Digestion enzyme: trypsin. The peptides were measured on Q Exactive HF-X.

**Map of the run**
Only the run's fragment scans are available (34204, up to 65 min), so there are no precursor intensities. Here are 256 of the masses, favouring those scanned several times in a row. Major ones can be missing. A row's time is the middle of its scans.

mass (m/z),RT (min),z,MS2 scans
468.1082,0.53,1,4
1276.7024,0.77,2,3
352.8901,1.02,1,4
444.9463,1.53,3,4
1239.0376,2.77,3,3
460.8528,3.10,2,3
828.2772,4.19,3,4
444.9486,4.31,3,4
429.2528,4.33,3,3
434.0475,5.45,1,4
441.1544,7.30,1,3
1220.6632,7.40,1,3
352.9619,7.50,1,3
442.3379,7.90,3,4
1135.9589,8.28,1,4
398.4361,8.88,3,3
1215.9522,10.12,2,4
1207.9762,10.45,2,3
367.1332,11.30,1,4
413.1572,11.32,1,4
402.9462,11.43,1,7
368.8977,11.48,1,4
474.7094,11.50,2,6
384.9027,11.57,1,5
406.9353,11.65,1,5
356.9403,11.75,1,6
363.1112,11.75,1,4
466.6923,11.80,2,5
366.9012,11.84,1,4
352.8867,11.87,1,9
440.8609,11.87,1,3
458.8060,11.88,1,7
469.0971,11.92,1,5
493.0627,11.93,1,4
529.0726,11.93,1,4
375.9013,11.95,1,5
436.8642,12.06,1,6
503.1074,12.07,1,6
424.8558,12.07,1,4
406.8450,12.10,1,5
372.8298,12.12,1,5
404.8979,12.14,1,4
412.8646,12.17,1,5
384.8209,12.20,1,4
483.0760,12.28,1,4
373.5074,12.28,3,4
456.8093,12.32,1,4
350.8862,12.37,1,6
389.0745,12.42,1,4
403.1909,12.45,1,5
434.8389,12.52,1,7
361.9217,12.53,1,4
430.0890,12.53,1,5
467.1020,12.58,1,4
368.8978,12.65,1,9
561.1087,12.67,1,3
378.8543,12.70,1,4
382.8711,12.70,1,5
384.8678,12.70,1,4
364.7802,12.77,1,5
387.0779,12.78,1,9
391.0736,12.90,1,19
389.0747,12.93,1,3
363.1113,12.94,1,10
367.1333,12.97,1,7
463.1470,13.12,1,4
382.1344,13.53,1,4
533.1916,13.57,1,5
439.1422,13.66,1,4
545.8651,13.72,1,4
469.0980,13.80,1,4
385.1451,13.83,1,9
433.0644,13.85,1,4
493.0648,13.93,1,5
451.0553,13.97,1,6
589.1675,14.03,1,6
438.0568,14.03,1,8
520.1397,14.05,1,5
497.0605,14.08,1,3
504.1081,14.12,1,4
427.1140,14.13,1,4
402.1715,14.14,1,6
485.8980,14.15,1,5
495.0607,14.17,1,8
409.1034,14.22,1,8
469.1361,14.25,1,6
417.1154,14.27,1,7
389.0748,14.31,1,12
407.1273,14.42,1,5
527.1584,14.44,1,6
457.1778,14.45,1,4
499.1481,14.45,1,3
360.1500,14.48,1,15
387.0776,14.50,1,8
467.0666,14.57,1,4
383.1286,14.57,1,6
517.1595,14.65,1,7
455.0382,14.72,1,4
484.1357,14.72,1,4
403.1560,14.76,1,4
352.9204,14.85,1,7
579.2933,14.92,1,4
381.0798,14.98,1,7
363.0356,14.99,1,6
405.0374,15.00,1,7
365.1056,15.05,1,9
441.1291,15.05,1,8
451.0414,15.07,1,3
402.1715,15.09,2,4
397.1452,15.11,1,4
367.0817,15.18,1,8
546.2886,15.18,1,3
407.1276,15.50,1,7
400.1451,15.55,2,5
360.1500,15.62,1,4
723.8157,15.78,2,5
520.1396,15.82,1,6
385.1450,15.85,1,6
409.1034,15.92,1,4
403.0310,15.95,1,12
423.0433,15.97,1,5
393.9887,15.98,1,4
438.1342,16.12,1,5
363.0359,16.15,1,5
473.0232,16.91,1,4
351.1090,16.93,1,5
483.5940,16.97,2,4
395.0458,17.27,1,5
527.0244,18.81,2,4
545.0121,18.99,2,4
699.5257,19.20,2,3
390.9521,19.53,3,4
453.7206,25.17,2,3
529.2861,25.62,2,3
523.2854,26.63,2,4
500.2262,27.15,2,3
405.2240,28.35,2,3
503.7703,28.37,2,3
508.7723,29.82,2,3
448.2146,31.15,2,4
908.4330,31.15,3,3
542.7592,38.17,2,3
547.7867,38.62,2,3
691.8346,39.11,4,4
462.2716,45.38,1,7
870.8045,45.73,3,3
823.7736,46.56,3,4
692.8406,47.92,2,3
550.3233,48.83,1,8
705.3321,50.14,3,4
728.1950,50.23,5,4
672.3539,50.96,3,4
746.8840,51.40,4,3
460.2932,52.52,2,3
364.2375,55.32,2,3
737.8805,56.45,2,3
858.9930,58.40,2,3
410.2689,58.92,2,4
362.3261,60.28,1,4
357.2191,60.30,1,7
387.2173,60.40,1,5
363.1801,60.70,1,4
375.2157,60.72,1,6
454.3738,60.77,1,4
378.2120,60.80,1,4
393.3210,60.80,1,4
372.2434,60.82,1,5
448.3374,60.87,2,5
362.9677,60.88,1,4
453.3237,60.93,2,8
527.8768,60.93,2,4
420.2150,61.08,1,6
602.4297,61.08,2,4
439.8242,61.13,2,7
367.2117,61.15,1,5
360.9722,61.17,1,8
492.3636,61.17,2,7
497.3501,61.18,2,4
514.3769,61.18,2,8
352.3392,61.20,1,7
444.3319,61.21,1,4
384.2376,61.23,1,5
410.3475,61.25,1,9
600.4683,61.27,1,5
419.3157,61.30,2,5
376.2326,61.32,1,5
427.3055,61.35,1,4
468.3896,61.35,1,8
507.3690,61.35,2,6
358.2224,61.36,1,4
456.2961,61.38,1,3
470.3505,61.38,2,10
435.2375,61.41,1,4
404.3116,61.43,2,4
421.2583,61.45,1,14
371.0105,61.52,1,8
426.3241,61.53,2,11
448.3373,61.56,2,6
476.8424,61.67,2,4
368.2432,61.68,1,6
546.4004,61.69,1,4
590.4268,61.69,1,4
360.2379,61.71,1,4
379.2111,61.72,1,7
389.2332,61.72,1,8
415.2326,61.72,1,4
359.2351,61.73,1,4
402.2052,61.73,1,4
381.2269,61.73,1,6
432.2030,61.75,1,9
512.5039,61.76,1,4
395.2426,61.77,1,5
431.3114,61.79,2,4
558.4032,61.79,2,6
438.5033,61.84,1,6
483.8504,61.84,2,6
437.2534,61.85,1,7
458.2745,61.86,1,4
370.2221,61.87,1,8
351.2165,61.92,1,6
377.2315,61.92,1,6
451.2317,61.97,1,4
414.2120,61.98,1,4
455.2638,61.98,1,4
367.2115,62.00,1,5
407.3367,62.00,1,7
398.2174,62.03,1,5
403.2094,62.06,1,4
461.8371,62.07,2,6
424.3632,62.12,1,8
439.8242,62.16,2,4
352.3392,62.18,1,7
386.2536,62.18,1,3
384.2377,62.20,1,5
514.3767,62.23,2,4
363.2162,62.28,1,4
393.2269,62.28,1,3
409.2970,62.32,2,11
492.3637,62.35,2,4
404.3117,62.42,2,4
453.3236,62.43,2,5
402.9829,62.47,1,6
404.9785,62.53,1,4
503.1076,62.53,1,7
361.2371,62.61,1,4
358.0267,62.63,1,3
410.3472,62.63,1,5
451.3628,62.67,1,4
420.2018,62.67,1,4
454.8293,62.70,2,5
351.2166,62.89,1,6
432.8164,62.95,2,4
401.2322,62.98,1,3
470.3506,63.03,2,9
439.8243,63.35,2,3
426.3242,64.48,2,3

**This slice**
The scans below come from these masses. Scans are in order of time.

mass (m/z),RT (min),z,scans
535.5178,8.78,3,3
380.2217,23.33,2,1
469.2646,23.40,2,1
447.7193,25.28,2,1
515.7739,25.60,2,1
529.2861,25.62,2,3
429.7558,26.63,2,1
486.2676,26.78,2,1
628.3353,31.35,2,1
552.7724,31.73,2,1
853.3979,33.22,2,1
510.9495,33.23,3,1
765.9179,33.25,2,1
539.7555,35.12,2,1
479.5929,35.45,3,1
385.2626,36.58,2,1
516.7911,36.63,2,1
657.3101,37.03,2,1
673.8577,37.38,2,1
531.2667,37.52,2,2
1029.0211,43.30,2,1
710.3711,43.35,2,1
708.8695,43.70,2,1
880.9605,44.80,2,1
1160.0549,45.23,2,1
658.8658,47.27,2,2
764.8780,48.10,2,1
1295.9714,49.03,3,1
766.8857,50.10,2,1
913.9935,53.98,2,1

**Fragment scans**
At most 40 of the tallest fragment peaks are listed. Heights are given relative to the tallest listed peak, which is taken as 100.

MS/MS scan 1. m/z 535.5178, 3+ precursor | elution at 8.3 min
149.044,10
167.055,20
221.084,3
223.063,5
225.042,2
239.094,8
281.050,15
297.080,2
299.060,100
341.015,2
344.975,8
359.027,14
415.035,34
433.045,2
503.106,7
Peak identities: no assignments
Call: no confident match

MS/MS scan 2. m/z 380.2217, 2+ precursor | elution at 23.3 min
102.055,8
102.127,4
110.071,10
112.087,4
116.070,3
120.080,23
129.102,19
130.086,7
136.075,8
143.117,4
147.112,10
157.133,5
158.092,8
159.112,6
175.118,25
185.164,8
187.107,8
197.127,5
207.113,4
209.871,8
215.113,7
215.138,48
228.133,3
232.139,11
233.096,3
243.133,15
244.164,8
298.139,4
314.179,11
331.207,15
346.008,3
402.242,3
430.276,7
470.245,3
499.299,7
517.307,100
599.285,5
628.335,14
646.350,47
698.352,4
Peak identities:
102.055  imm(E)
112.087  imm(R-NH3)
158.092  y1-NH3
159.112  int SV-CO
175.118  y1
187.107  int SV
215.113  y2-NH3
215.138  a2
232.139  y2
243.133  b2
314.179  y3-NH3
331.207  y3
430.276  y4
499.299  y5-H2O
517.307  y5
628.335  y6-H2O
646.350  y6
Call: IESVVGR
Confidence: 99%

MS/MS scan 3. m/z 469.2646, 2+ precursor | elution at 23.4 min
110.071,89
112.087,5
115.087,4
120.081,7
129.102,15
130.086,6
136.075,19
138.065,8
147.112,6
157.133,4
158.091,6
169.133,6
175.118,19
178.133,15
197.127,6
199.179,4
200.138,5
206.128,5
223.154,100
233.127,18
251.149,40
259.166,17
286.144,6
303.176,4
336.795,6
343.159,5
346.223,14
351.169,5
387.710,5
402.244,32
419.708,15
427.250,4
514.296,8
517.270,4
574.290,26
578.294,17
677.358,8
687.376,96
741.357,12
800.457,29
Peak identities:
110.071  imm(H)
112.087  imm(R-NH3)
158.091  y1-NH3
175.118  y1
223.154  a2
251.149  b2
303.176  y3
343.159  int GDVA
346.223  b3-H2O
402.244  y4
517.270  y5
574.290  y6
687.376  y7
800.457  y8
Call: HIIGDVAGR
Confidence: 99%

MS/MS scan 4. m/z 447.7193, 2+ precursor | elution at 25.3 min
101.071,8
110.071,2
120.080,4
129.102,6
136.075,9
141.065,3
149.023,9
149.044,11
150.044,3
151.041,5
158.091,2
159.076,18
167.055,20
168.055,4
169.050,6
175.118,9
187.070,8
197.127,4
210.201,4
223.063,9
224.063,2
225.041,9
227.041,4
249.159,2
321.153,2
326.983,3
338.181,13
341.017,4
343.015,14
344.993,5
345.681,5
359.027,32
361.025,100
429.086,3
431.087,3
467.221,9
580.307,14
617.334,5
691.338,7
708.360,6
Peak identities:
101.071  imm(Q)
136.075  imm(Y)
158.091  y1-NH3
159.076  a2
175.118  y1
187.070  b2
321.153  y2-NH3
338.181  y2
345.681  y5-H2O++
467.221  y3
580.307  y4
691.338  y5-NH3
708.360  y5
Call: DAQIEYR
Confidence: 99%

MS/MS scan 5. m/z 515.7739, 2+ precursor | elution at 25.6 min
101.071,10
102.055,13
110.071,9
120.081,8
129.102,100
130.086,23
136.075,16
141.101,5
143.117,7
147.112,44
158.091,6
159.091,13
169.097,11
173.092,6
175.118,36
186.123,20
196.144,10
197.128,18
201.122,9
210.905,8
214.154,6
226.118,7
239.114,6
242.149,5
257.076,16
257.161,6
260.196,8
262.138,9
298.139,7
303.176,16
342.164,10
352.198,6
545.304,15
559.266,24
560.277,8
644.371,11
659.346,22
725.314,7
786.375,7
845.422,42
Peak identities:
101.071  imm(Q)
102.055  imm(E)
158.091  y1-NH3
159.091  imm(W)
169.097  b2-NH3
175.118  y1
186.123  b2
303.176  y2
545.304  y4
659.346  y5
845.422  y6
Call: GKWNLEQR
Confidence: 99%

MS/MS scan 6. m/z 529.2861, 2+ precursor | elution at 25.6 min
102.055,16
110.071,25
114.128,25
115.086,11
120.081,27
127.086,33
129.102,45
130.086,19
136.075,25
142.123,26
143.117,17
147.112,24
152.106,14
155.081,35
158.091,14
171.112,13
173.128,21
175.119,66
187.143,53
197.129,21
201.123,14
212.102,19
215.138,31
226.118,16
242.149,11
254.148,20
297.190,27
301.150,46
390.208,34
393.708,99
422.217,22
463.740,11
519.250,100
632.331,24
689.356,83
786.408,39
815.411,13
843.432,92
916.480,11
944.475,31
Peak identities:
102.055  imm(E)
127.086  int GP-CO
143.117  int GI-CO
155.081  int GP
158.091  y1-NH3
171.112  int GI
175.119  y1
187.143  a2
197.129  b2-H2O
212.102  int GPG
215.138  b2
254.148  b3-H2O
390.208  y3
393.708  y7++
422.217  y8++
463.740  y9-H2O++
519.250  y4
632.331  y5
689.356  y6
786.408  y7
843.432  y8
944.475  y9
Call: LTGPGIESQR
Confidence: 99%

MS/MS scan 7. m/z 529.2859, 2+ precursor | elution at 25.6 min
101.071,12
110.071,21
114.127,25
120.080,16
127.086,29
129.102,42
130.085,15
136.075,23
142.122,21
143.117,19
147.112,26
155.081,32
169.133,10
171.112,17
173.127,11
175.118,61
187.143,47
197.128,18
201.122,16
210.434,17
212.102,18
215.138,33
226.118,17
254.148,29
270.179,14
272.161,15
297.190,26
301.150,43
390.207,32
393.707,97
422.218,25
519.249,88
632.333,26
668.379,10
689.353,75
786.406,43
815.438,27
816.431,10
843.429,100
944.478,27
The same precursor as scan 6 and at about the same time. Shared peaks include scan 6's y4, y5, y6, y7, y7++, y8, y8++ and y9.
Peak identities:
101.071  imm(Q)
127.086  int GP-CO
143.117  int GI-CO
155.081  int GP
171.112  int GI
175.118  y1
187.143  a2
197.128  b2-H2O
212.102  int GPG
215.138  b2
254.148  b3-H2O
272.161  b3
390.207  y3
393.707  y7++
422.218  y8++
519.249  y4
632.333  y5
689.353  y6
786.406  y7
843.429  y8
944.478  y9
Call: LTGPGIESQR
Confidence: 99%

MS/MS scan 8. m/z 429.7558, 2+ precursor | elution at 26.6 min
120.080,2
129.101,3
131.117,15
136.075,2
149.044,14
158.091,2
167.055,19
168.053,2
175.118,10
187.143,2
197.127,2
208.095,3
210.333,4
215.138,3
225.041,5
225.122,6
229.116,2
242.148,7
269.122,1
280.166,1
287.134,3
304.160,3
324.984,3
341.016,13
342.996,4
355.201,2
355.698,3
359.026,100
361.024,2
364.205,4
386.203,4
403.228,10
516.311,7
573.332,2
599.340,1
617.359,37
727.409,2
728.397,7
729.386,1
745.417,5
Peak identities:
158.091  y1-NH3
175.118  y1
225.122  b2-NH3
242.148  b2
287.134  y2-NH3
304.160  y2
364.205  y6-H2O++
386.203  y3-NH3
403.228  y3
516.311  y4
617.359  y5
727.409  y6-H2O
728.397  y6-NH3
745.417  y6
Call: LQTIVER
Confidence: 80%
Alternatives: LQTLVER (confidence 20%)
The I/L forms fit the peaks equally well.

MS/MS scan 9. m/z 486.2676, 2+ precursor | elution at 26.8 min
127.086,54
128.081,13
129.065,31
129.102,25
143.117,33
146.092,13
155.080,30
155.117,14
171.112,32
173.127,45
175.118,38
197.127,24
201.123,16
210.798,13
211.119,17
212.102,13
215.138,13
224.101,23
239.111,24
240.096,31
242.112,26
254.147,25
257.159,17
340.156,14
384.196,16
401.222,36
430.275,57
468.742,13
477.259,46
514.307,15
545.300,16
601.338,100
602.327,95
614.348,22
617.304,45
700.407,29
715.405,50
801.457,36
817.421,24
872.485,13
Peak identities:
175.118  y1
239.111  b2-H2O
240.096  b2-NH3
257.159  y2-NH3
430.275  y4
477.259  parent-H2O++
545.300  y5
602.327  y6
715.405  y7
Call: QQLGDGVVR
Confidence: 99%

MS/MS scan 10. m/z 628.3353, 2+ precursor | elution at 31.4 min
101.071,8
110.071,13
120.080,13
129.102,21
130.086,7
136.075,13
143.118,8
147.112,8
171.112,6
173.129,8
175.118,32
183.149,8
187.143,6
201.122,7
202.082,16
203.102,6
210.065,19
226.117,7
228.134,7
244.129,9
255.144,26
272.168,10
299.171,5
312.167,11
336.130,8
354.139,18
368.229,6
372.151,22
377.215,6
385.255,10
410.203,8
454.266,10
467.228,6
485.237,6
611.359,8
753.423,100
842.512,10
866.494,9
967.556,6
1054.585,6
Peak identities:
175.118  y1
202.082  b2
368.229  y3-NH3
372.151  b4-H2O
377.215  y7++
385.255  y3
485.237  b5-H2O
753.423  y7
967.556  y9
1054.585  y10
Call: SNSTIPAAEPLR
Confidence: 99%

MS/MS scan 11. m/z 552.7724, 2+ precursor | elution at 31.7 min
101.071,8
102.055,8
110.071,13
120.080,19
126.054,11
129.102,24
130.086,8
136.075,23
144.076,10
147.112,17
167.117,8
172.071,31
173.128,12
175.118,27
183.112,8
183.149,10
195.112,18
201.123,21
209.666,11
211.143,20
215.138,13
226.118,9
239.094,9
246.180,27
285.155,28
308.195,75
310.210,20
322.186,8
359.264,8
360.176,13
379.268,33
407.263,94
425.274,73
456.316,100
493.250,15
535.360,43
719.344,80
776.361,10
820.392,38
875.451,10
Peak identities:
102.055  imm(E)
120.080  imm(F)
144.076  a2
172.071  b2
175.118  y1
285.155  b3
322.186  y2
360.176  y6++
493.250  y4
719.344  y6
820.392  y7
Call: NGLTPENGFR
Confidence: 90%

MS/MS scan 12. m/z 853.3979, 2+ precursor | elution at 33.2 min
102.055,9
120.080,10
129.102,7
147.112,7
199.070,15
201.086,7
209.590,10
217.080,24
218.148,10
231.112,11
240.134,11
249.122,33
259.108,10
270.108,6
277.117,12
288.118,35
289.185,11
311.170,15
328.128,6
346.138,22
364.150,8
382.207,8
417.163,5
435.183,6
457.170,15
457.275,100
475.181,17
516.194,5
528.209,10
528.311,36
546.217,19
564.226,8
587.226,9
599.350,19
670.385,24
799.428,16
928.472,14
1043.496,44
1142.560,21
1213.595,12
Peak identities:
102.055  a1
120.080  imm(F)
129.102  y1-H2O
147.112  y1
199.070  int SE-H2O
201.086  int EA
217.080  int SE
218.148  y2
240.134  int AAP
249.122  a2
259.108  b2-H2O
270.108  int SEA-H2O
277.117  b2
288.118  int SEA
289.185  y3
311.170  int AAAP
346.138  b3-H2O
364.150  b3
435.183  int FSEA
457.275  y5
475.181  b4-H2O
528.311  y6
546.217  b5-H2O
564.226  b5
599.350  y7
670.385  y8
799.428  y9
928.472  y10
1043.496  y11
1142.560  y12
1213.595  y13
Call: EFSEAVDEEAAAPAAAK
Confidence: 99%

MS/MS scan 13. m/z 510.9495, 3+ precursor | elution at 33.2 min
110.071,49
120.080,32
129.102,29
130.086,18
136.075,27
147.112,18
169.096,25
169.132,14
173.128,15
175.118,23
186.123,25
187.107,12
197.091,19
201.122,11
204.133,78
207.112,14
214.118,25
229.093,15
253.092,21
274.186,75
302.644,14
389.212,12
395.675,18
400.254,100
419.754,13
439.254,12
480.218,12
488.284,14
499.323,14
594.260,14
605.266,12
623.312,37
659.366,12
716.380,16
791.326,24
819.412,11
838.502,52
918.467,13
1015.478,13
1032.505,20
Peak identities:
110.071  imm(H)
129.102  y1-H2O
130.086  y1-NH3
147.112  y1
186.123  a2
187.107  y2-NH3
197.091  b2-NH3
204.133  y2
214.118  b2
229.093  int NN
253.092  int DH
400.254  y4
419.754  y8++
439.254  int PIEV
480.218  int NLDH
488.284  y9++
499.323  y5
659.366  y12++
716.380  y13++
838.502  y8
1015.478  b9-NH3
1032.505  b9
Call: VNNLDHPIEVPVGK
Confidence: 99%

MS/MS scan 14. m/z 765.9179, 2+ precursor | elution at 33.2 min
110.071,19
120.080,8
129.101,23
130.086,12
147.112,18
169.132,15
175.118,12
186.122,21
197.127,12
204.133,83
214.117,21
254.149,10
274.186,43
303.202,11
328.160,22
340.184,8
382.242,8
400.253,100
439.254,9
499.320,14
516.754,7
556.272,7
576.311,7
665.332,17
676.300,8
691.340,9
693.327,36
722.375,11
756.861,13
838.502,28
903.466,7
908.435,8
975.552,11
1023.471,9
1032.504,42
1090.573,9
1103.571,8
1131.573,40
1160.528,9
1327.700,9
The same neutral mass as scan 13, in a different charge state and at about the same time. The peaks in common include that scan's b2, b9, y1, y2, y4, y5 and y8.
Peak identities:
110.071  imm(H)
129.101  y1-H2O
130.086  y1-NH3
147.112  y1
169.132  int VP-CO
186.122  a2
197.127  int VP
204.133  y2
214.117  b2
254.149  int PVG
303.202  y3
328.160  b3
340.184  int PIE
382.242  y4-H2O
400.253  y4
439.254  int PIEV
499.320  y5
516.754  b9++
556.272  b5
665.332  a6
676.300  b6-NH3
693.327  b6
838.502  y8
903.466  b8
975.552  y9
1032.504  b9
1090.573  y10
1103.571  a10
1131.573  b10
1327.700  b12
Call: VNNLDHPIEVPVGK
Confidence: 99%

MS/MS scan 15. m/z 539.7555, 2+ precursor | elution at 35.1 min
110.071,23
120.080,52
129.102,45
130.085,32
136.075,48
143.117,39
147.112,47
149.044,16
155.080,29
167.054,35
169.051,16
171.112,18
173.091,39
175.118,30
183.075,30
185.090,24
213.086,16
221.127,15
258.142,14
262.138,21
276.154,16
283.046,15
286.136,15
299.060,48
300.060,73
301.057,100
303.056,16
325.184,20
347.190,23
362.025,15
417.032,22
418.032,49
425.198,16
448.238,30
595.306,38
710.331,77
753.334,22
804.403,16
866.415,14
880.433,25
Peak identities:
129.102  y1-H2O
130.085  y1-NH3
136.075  imm(Y)
147.112  y1
185.090  a2
213.086  b2
262.138  y2
425.198  y3
753.334  y6
866.415  y7
Call: DPLDNVYDK
Confidence: 99%

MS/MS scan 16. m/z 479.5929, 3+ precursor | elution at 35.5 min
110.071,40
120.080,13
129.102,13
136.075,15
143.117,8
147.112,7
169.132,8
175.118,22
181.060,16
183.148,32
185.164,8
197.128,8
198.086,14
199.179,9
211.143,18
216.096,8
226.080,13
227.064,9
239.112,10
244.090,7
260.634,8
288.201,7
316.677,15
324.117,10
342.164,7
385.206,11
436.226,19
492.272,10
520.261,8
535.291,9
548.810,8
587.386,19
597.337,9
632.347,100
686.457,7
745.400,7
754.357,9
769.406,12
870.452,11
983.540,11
Peak identities:
110.071  imm(H)
120.080  imm(F)
169.132  int PV-CO
175.118  y1
183.148  int PI-CO
197.128  int PV
211.143  int PI
216.096  a2
226.080  b2-H2O
227.064  b2-NH3
239.112  int TH
244.090  b2
316.677  y5++
324.117  b3-NH3
385.206  y6++
436.226  y3
492.272  y8++
535.291  y4
548.810  y9++
597.337  y10++
632.347  y5
769.406  y6
870.452  y7
983.540  y8
Call: QDPILTHPVFNR
Confidence: 99%

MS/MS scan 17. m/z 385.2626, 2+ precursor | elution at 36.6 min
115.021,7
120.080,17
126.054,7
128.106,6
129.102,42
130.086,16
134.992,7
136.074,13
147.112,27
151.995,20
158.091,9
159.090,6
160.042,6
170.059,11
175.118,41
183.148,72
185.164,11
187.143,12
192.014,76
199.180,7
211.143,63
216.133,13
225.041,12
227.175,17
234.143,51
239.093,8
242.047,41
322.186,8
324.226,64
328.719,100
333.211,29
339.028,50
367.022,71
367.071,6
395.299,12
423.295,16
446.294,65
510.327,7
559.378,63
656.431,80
Peak identities:
129.102  y1-H2O
130.086  y1-NH3
147.112  y1
183.148  a2
211.143  b2
216.133  y2-H2O
234.143  y2
324.226  b3
328.719  y6++
395.299  a4
423.295  b4
446.294  y4
510.327  int PLVIS
559.378  y5
656.431  y6
Call: LPLVISK
Confidence: 55%
Alternatives: IPLLVSK (confidence 15%); LPLLVSK (confidence 15%)

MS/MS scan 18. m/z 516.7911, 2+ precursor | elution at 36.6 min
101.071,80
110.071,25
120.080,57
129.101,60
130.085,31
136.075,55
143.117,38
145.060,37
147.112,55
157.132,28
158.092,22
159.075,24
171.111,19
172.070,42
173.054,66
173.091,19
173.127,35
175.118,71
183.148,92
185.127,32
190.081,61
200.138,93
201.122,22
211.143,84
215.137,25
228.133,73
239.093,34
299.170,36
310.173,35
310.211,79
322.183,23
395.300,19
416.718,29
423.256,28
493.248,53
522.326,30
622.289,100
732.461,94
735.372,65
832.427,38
Peak identities:
101.071  imm(Q)
129.101  y1-H2O
130.085  y1-NH3
136.075  imm(Y)
145.060  a2
147.112  y1
173.054  b2
310.173  y2
310.211  int PIV
423.256  y3
522.326  y4
732.461  y6
Call: DGQPIVLYK
Confidence: 99%

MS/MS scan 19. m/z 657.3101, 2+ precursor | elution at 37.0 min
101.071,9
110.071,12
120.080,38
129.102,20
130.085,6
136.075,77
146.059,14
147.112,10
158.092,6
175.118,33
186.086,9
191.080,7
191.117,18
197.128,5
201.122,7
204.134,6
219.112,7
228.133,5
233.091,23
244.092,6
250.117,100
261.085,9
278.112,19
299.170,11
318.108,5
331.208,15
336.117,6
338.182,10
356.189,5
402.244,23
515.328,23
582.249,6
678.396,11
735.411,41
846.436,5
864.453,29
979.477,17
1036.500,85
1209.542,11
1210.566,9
Peak identities:
136.075  imm(Y)
158.092  y1-NH3
175.118  y1
228.133  int AGV
250.117  a2
261.085  b2-NH3
278.112  b2
318.108  b3-NH3
331.208  y3
336.117  int YGD
402.244  y4
515.328  y5
678.396  y6
735.411  y7
846.436  y8-H2O
864.453  y8
979.477  y9
1036.500  y10
Call: NYGDEGYLAGVR
Confidence: 99%

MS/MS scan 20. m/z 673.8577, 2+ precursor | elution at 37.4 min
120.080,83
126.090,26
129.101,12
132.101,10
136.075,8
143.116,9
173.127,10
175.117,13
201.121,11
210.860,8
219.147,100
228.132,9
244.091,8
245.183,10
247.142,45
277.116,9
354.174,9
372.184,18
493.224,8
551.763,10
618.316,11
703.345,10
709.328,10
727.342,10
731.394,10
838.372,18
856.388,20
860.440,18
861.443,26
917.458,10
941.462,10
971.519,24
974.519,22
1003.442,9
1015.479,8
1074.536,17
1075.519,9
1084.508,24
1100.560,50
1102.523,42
Peak identities:
120.080  imm(F)
132.101  y1
173.127  int SI-CO
201.121  int SI
219.147  a2
245.183  y2
247.142  b2
277.116  int FE
551.763  b10++
703.345  b6
971.519  y9
1015.479  b9
1084.508  b10-H2O
1100.560  y10
1102.523  b10
Call: VFEGNRPTNSIL
Confidence: 99%

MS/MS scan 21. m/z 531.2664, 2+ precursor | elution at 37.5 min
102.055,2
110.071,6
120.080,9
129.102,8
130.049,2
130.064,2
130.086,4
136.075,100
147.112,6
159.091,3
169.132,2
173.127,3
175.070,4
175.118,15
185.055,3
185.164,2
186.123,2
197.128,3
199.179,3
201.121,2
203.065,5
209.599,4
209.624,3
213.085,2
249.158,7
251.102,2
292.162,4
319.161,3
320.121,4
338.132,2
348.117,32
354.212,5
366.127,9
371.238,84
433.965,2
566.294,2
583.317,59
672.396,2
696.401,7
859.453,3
Peak identities:
136.075  imm(Y)
169.132  int PV-CO
175.070  a2
175.118  y1
185.055  b2-H2O
197.128  int PV
203.065  b2
213.085  int PD
251.102  int SY
292.162  y5++
338.132  a3
348.117  b3-H2O
354.212  y3-NH3
366.127  b3
371.238  y3
566.294  y5-NH3
583.317  y5
696.401  y6
Call: DSYIPDPVR
Confidence: 99%

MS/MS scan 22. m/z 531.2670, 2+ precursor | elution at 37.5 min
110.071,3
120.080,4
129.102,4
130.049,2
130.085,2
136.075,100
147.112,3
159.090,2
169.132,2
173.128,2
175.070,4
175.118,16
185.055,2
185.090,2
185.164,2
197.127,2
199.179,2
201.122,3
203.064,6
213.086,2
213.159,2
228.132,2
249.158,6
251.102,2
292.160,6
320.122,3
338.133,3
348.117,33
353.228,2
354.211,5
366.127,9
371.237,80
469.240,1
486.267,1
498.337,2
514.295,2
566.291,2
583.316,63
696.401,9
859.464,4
The same precursor as scan 21 and at about the same time. The peaks in common include that scan's b2, b3, y1, y3, y5, y5++ and y6.
Peak identities:
136.075  imm(Y)
169.132  int PV-CO
175.070  a2
175.118  y1
185.055  b2-H2O
185.090  int PD-CO
197.127  int PV
203.064  b2
213.086  int PD
251.102  int SY
292.160  y5++
338.133  a3
348.117  b3-H2O
353.228  y3-H2O
354.211  y3-NH3
366.127  b3
371.237  y3
469.240  y4-NH3
486.267  y4
566.291  y5-NH3
583.316  y5
696.401  y6
859.464  y7
Call: DSYIPDPVR
Confidence: 99%

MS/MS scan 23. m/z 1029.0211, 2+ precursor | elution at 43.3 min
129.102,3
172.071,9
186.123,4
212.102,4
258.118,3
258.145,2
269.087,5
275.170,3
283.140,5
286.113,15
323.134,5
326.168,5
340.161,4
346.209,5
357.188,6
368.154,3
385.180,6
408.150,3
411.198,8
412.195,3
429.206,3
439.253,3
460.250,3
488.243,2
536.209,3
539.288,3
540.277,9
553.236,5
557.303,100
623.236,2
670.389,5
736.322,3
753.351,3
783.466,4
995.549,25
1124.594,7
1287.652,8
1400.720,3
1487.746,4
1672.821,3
Peak identities:
129.102  y1-H2O
172.071  b2
212.102  int PN
258.118  a3
258.145  y2-NH3
269.087  b3-NH3
275.170  y2
283.140  int PNA
286.113  b3
326.168  int PDL
346.209  y3
357.188  a4
368.154  b4-NH3
385.180  b4
411.198  int PNAQ
439.253  int PDLI
460.250  y4
540.277  y5-NH3
553.236  b6-NH3
557.303  y5
670.389  y6
753.351  b8-NH3
783.466  y7
995.549  y9
1124.594  y10
1287.652  y11
1400.720  y12
1487.746  y13
1672.821  y15
Call: GNNVGQSLYEPDLIPNAQK
Confidence: 99%

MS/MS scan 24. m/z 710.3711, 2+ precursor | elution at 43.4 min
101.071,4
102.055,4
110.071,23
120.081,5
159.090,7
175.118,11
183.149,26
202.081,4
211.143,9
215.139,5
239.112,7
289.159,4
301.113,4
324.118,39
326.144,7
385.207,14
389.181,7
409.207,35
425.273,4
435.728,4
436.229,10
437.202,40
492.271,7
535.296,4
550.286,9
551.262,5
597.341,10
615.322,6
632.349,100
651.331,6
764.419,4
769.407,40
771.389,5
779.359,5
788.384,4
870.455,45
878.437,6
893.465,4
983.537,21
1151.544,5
Against scan 16, this peptide measures about 17.03 Da lighter. Recurring here: that scan's y4, y5, y6, y6++, y7, y8, y8++ and y10++.
Peak identities:
101.071  imm(Q)
110.071  imm(H)
120.081  imm(F)
175.118  y1
183.149  int PI-CO
211.143  int PI
215.139  int LT
239.112  int TH
289.159  y2
324.118  b3
385.207  y6++
409.207  a4
425.273  int PILT
435.728  y7++
436.229  y3
437.202  b4
492.271  y8++
535.296  y4
550.286  b5
597.341  y10++
615.322  y5-NH3
632.349  y5
651.331  b6
769.407  y6
788.384  b7
870.455  y7
983.537  y8
Call: [Gln->pyro-Glu]-QDPILTHPVFNR
Confidence: 99%

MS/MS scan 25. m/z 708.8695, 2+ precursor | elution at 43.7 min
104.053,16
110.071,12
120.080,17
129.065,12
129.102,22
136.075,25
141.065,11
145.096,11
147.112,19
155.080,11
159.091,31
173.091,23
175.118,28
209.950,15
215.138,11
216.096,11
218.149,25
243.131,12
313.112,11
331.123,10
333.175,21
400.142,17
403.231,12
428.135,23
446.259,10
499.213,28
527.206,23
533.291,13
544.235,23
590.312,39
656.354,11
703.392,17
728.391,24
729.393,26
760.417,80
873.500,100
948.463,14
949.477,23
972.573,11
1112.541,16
Peak identities:
129.065  b2
129.102  y1-H2O
147.112  y1
216.096  b3
218.149  y2
313.112  b4-H2O
331.123  b4
333.175  y3
428.135  b5-NH3
446.259  y4
527.206  b6-NH3
533.291  y5
544.235  b6
590.312  y6
703.392  y7
760.417  y8
873.500  y9
972.573  y10
Call: AGSDNVLGLGSLDAK
Confidence: 99%

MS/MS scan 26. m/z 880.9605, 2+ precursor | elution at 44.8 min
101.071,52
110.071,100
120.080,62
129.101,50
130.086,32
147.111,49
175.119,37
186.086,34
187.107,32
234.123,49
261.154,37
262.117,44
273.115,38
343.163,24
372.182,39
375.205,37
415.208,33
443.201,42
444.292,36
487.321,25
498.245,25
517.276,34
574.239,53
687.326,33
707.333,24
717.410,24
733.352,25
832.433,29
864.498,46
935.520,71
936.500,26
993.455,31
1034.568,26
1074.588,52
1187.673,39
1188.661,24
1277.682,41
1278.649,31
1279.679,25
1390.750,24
Peak identities:
101.071  imm(Q)
110.071  imm(H)
120.080  imm(F)
129.101  y1-H2O
130.086  y1-NH3
147.111  y1
415.208  a4
443.201  b4
574.239  b5
687.326  b6
1074.588  y9
1187.673  y10
Call: TGFHMLHTLFQTSLK
Confidence: 90%

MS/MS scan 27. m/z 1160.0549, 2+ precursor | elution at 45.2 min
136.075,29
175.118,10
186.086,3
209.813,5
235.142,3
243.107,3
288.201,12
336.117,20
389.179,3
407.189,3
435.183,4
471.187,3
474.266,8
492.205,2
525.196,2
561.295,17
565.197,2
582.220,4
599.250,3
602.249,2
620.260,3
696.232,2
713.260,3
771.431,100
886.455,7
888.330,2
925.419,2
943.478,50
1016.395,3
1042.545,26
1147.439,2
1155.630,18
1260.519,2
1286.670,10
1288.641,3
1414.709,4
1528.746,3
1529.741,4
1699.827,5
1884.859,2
Peak identities: no assignments
Call: unassigned

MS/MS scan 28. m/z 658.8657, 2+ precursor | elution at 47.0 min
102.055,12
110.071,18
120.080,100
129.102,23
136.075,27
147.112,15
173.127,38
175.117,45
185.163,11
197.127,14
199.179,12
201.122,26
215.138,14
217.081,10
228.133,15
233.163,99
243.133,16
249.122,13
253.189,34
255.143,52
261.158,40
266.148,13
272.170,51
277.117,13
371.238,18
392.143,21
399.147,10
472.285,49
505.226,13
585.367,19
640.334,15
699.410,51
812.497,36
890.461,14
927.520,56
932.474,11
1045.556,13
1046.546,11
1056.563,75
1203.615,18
Peak identities:
102.055  imm(E)
120.080  imm(F)
173.127  int TV-CO
175.117  y1
197.127  int VP
201.122  int TV
215.138  int LT
228.133  int IN
233.163  a2
249.122  int FE-CO
255.143  y2-NH3
261.158  b2
272.170  y2
277.117  int FE
371.238  y3
392.143  int FED
472.285  y4
505.226  b4
585.367  y5
699.410  y6
812.497  y7
927.520  y8
1045.556  b9
1056.563  y9
Call: IFEDINLTVPR
Confidence: 99%

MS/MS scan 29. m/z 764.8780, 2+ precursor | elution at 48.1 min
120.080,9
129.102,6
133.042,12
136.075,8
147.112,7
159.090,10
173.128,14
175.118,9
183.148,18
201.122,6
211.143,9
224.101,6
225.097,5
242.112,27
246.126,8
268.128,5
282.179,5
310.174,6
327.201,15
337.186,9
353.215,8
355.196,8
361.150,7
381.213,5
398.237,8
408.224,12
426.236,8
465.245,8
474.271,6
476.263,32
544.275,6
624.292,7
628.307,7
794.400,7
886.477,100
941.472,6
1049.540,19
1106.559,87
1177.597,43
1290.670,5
Peak identities:
120.080  imm(F)
133.042  imm(C(cam))
136.075  imm(Y)
173.128  a2
201.122  b2
361.150  b3
544.275  b10-NH3++
624.292  y5
794.400  y7
941.472  y8
Call: SIC[Carbamidomethyl]LNFGIAKDYQ
Confidence: 80%

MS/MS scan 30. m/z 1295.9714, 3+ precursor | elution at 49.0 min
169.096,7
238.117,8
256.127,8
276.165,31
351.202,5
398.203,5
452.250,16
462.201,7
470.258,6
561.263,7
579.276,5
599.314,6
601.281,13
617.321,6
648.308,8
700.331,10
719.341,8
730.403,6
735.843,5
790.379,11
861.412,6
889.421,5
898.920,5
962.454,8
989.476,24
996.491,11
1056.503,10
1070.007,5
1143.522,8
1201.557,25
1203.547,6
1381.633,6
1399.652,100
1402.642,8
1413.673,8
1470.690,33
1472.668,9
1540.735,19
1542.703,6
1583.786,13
Peak identities: no assignments
Call: not identified

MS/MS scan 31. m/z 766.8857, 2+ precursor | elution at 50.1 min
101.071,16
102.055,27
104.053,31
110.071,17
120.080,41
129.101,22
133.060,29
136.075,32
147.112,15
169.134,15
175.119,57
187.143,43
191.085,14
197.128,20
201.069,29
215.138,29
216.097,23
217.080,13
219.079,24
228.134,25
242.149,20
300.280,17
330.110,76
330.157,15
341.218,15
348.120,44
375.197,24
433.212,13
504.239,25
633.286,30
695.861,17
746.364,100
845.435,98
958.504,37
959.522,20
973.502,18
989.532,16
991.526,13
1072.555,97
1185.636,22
Peak identities:
102.055  imm(E)
104.053  imm(M)
175.119  y1
191.085  a2
201.069  b2-H2O
217.080  int SE
219.079  b2
228.134  int IN
330.110  b3-H2O
341.218  int INL
348.120  b3
375.197  y3
504.239  y4
633.286  y5
746.364  y6
845.435  y7
958.504  y8
1072.555  y9
1185.636  y10
Call: MSEINLVLEEAER
Confidence: 99%

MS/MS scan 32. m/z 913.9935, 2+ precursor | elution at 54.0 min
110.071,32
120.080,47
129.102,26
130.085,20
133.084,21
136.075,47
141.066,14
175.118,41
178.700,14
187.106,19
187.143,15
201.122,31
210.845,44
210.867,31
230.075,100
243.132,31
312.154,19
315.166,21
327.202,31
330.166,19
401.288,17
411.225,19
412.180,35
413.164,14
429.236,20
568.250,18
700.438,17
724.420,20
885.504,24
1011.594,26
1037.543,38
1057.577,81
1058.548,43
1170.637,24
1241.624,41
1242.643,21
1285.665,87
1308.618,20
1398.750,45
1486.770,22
Peak identities:
110.071  imm(H)
120.080  imm(F)
175.118  y1
243.132  b2
312.154  b3-H2O
330.166  b3
401.288  y3
411.225  b4-H2O
429.236  b4
724.420  y5
1037.543  y8
1285.665  y10
1398.750  y11
Call: LESVIFTPTDWHLLR
Confidence: 99%

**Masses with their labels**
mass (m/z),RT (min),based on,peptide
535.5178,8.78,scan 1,unassigned
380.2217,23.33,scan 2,IESVVGR
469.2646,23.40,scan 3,HIIGDVAGR
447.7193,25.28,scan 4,DAQIEYR
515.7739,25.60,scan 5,GKWNLEQR
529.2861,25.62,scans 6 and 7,LTGPGIESQR
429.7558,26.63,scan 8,LQTIVER (I or L uncertain)
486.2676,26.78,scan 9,QQLGDGVVR
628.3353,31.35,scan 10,SNSTIPAAEPLR
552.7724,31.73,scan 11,NGLTPENGFR
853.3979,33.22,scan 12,EFSEAVDEEAAAPAAAK
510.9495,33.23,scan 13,VNNLDHPIEVPVGK
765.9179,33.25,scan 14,VNNLDHPIEVPVGK
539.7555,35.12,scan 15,DPLDNVYDK
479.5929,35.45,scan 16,QDPILTHPVFNR
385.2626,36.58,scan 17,LPLVISK (uncertain)
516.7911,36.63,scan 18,DGQPIVLYK
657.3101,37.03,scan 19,NYGDEGYLAGVR
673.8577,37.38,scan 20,VFEGNRPTNSIL
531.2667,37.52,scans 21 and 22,DSYIPDPVR
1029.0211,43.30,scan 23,GNNVGQSLYEPDLIPNAQK
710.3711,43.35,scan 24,[Gln->pyro-Glu]-QDPILTHPVFNR
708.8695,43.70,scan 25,AGSDNVLGLGSLDAK
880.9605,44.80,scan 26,TGFHMLHTLFQTSLK
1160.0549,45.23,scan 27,unassigned
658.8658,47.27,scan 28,IFEDINLTVPR
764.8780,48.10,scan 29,SIC[Carbamidomethyl]LNFGIAKDYQ (uncertain)
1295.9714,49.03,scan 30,unassigned
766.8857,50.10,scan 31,MSEINLVLEEAER
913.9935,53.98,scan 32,LESVIFTPTDWHLLR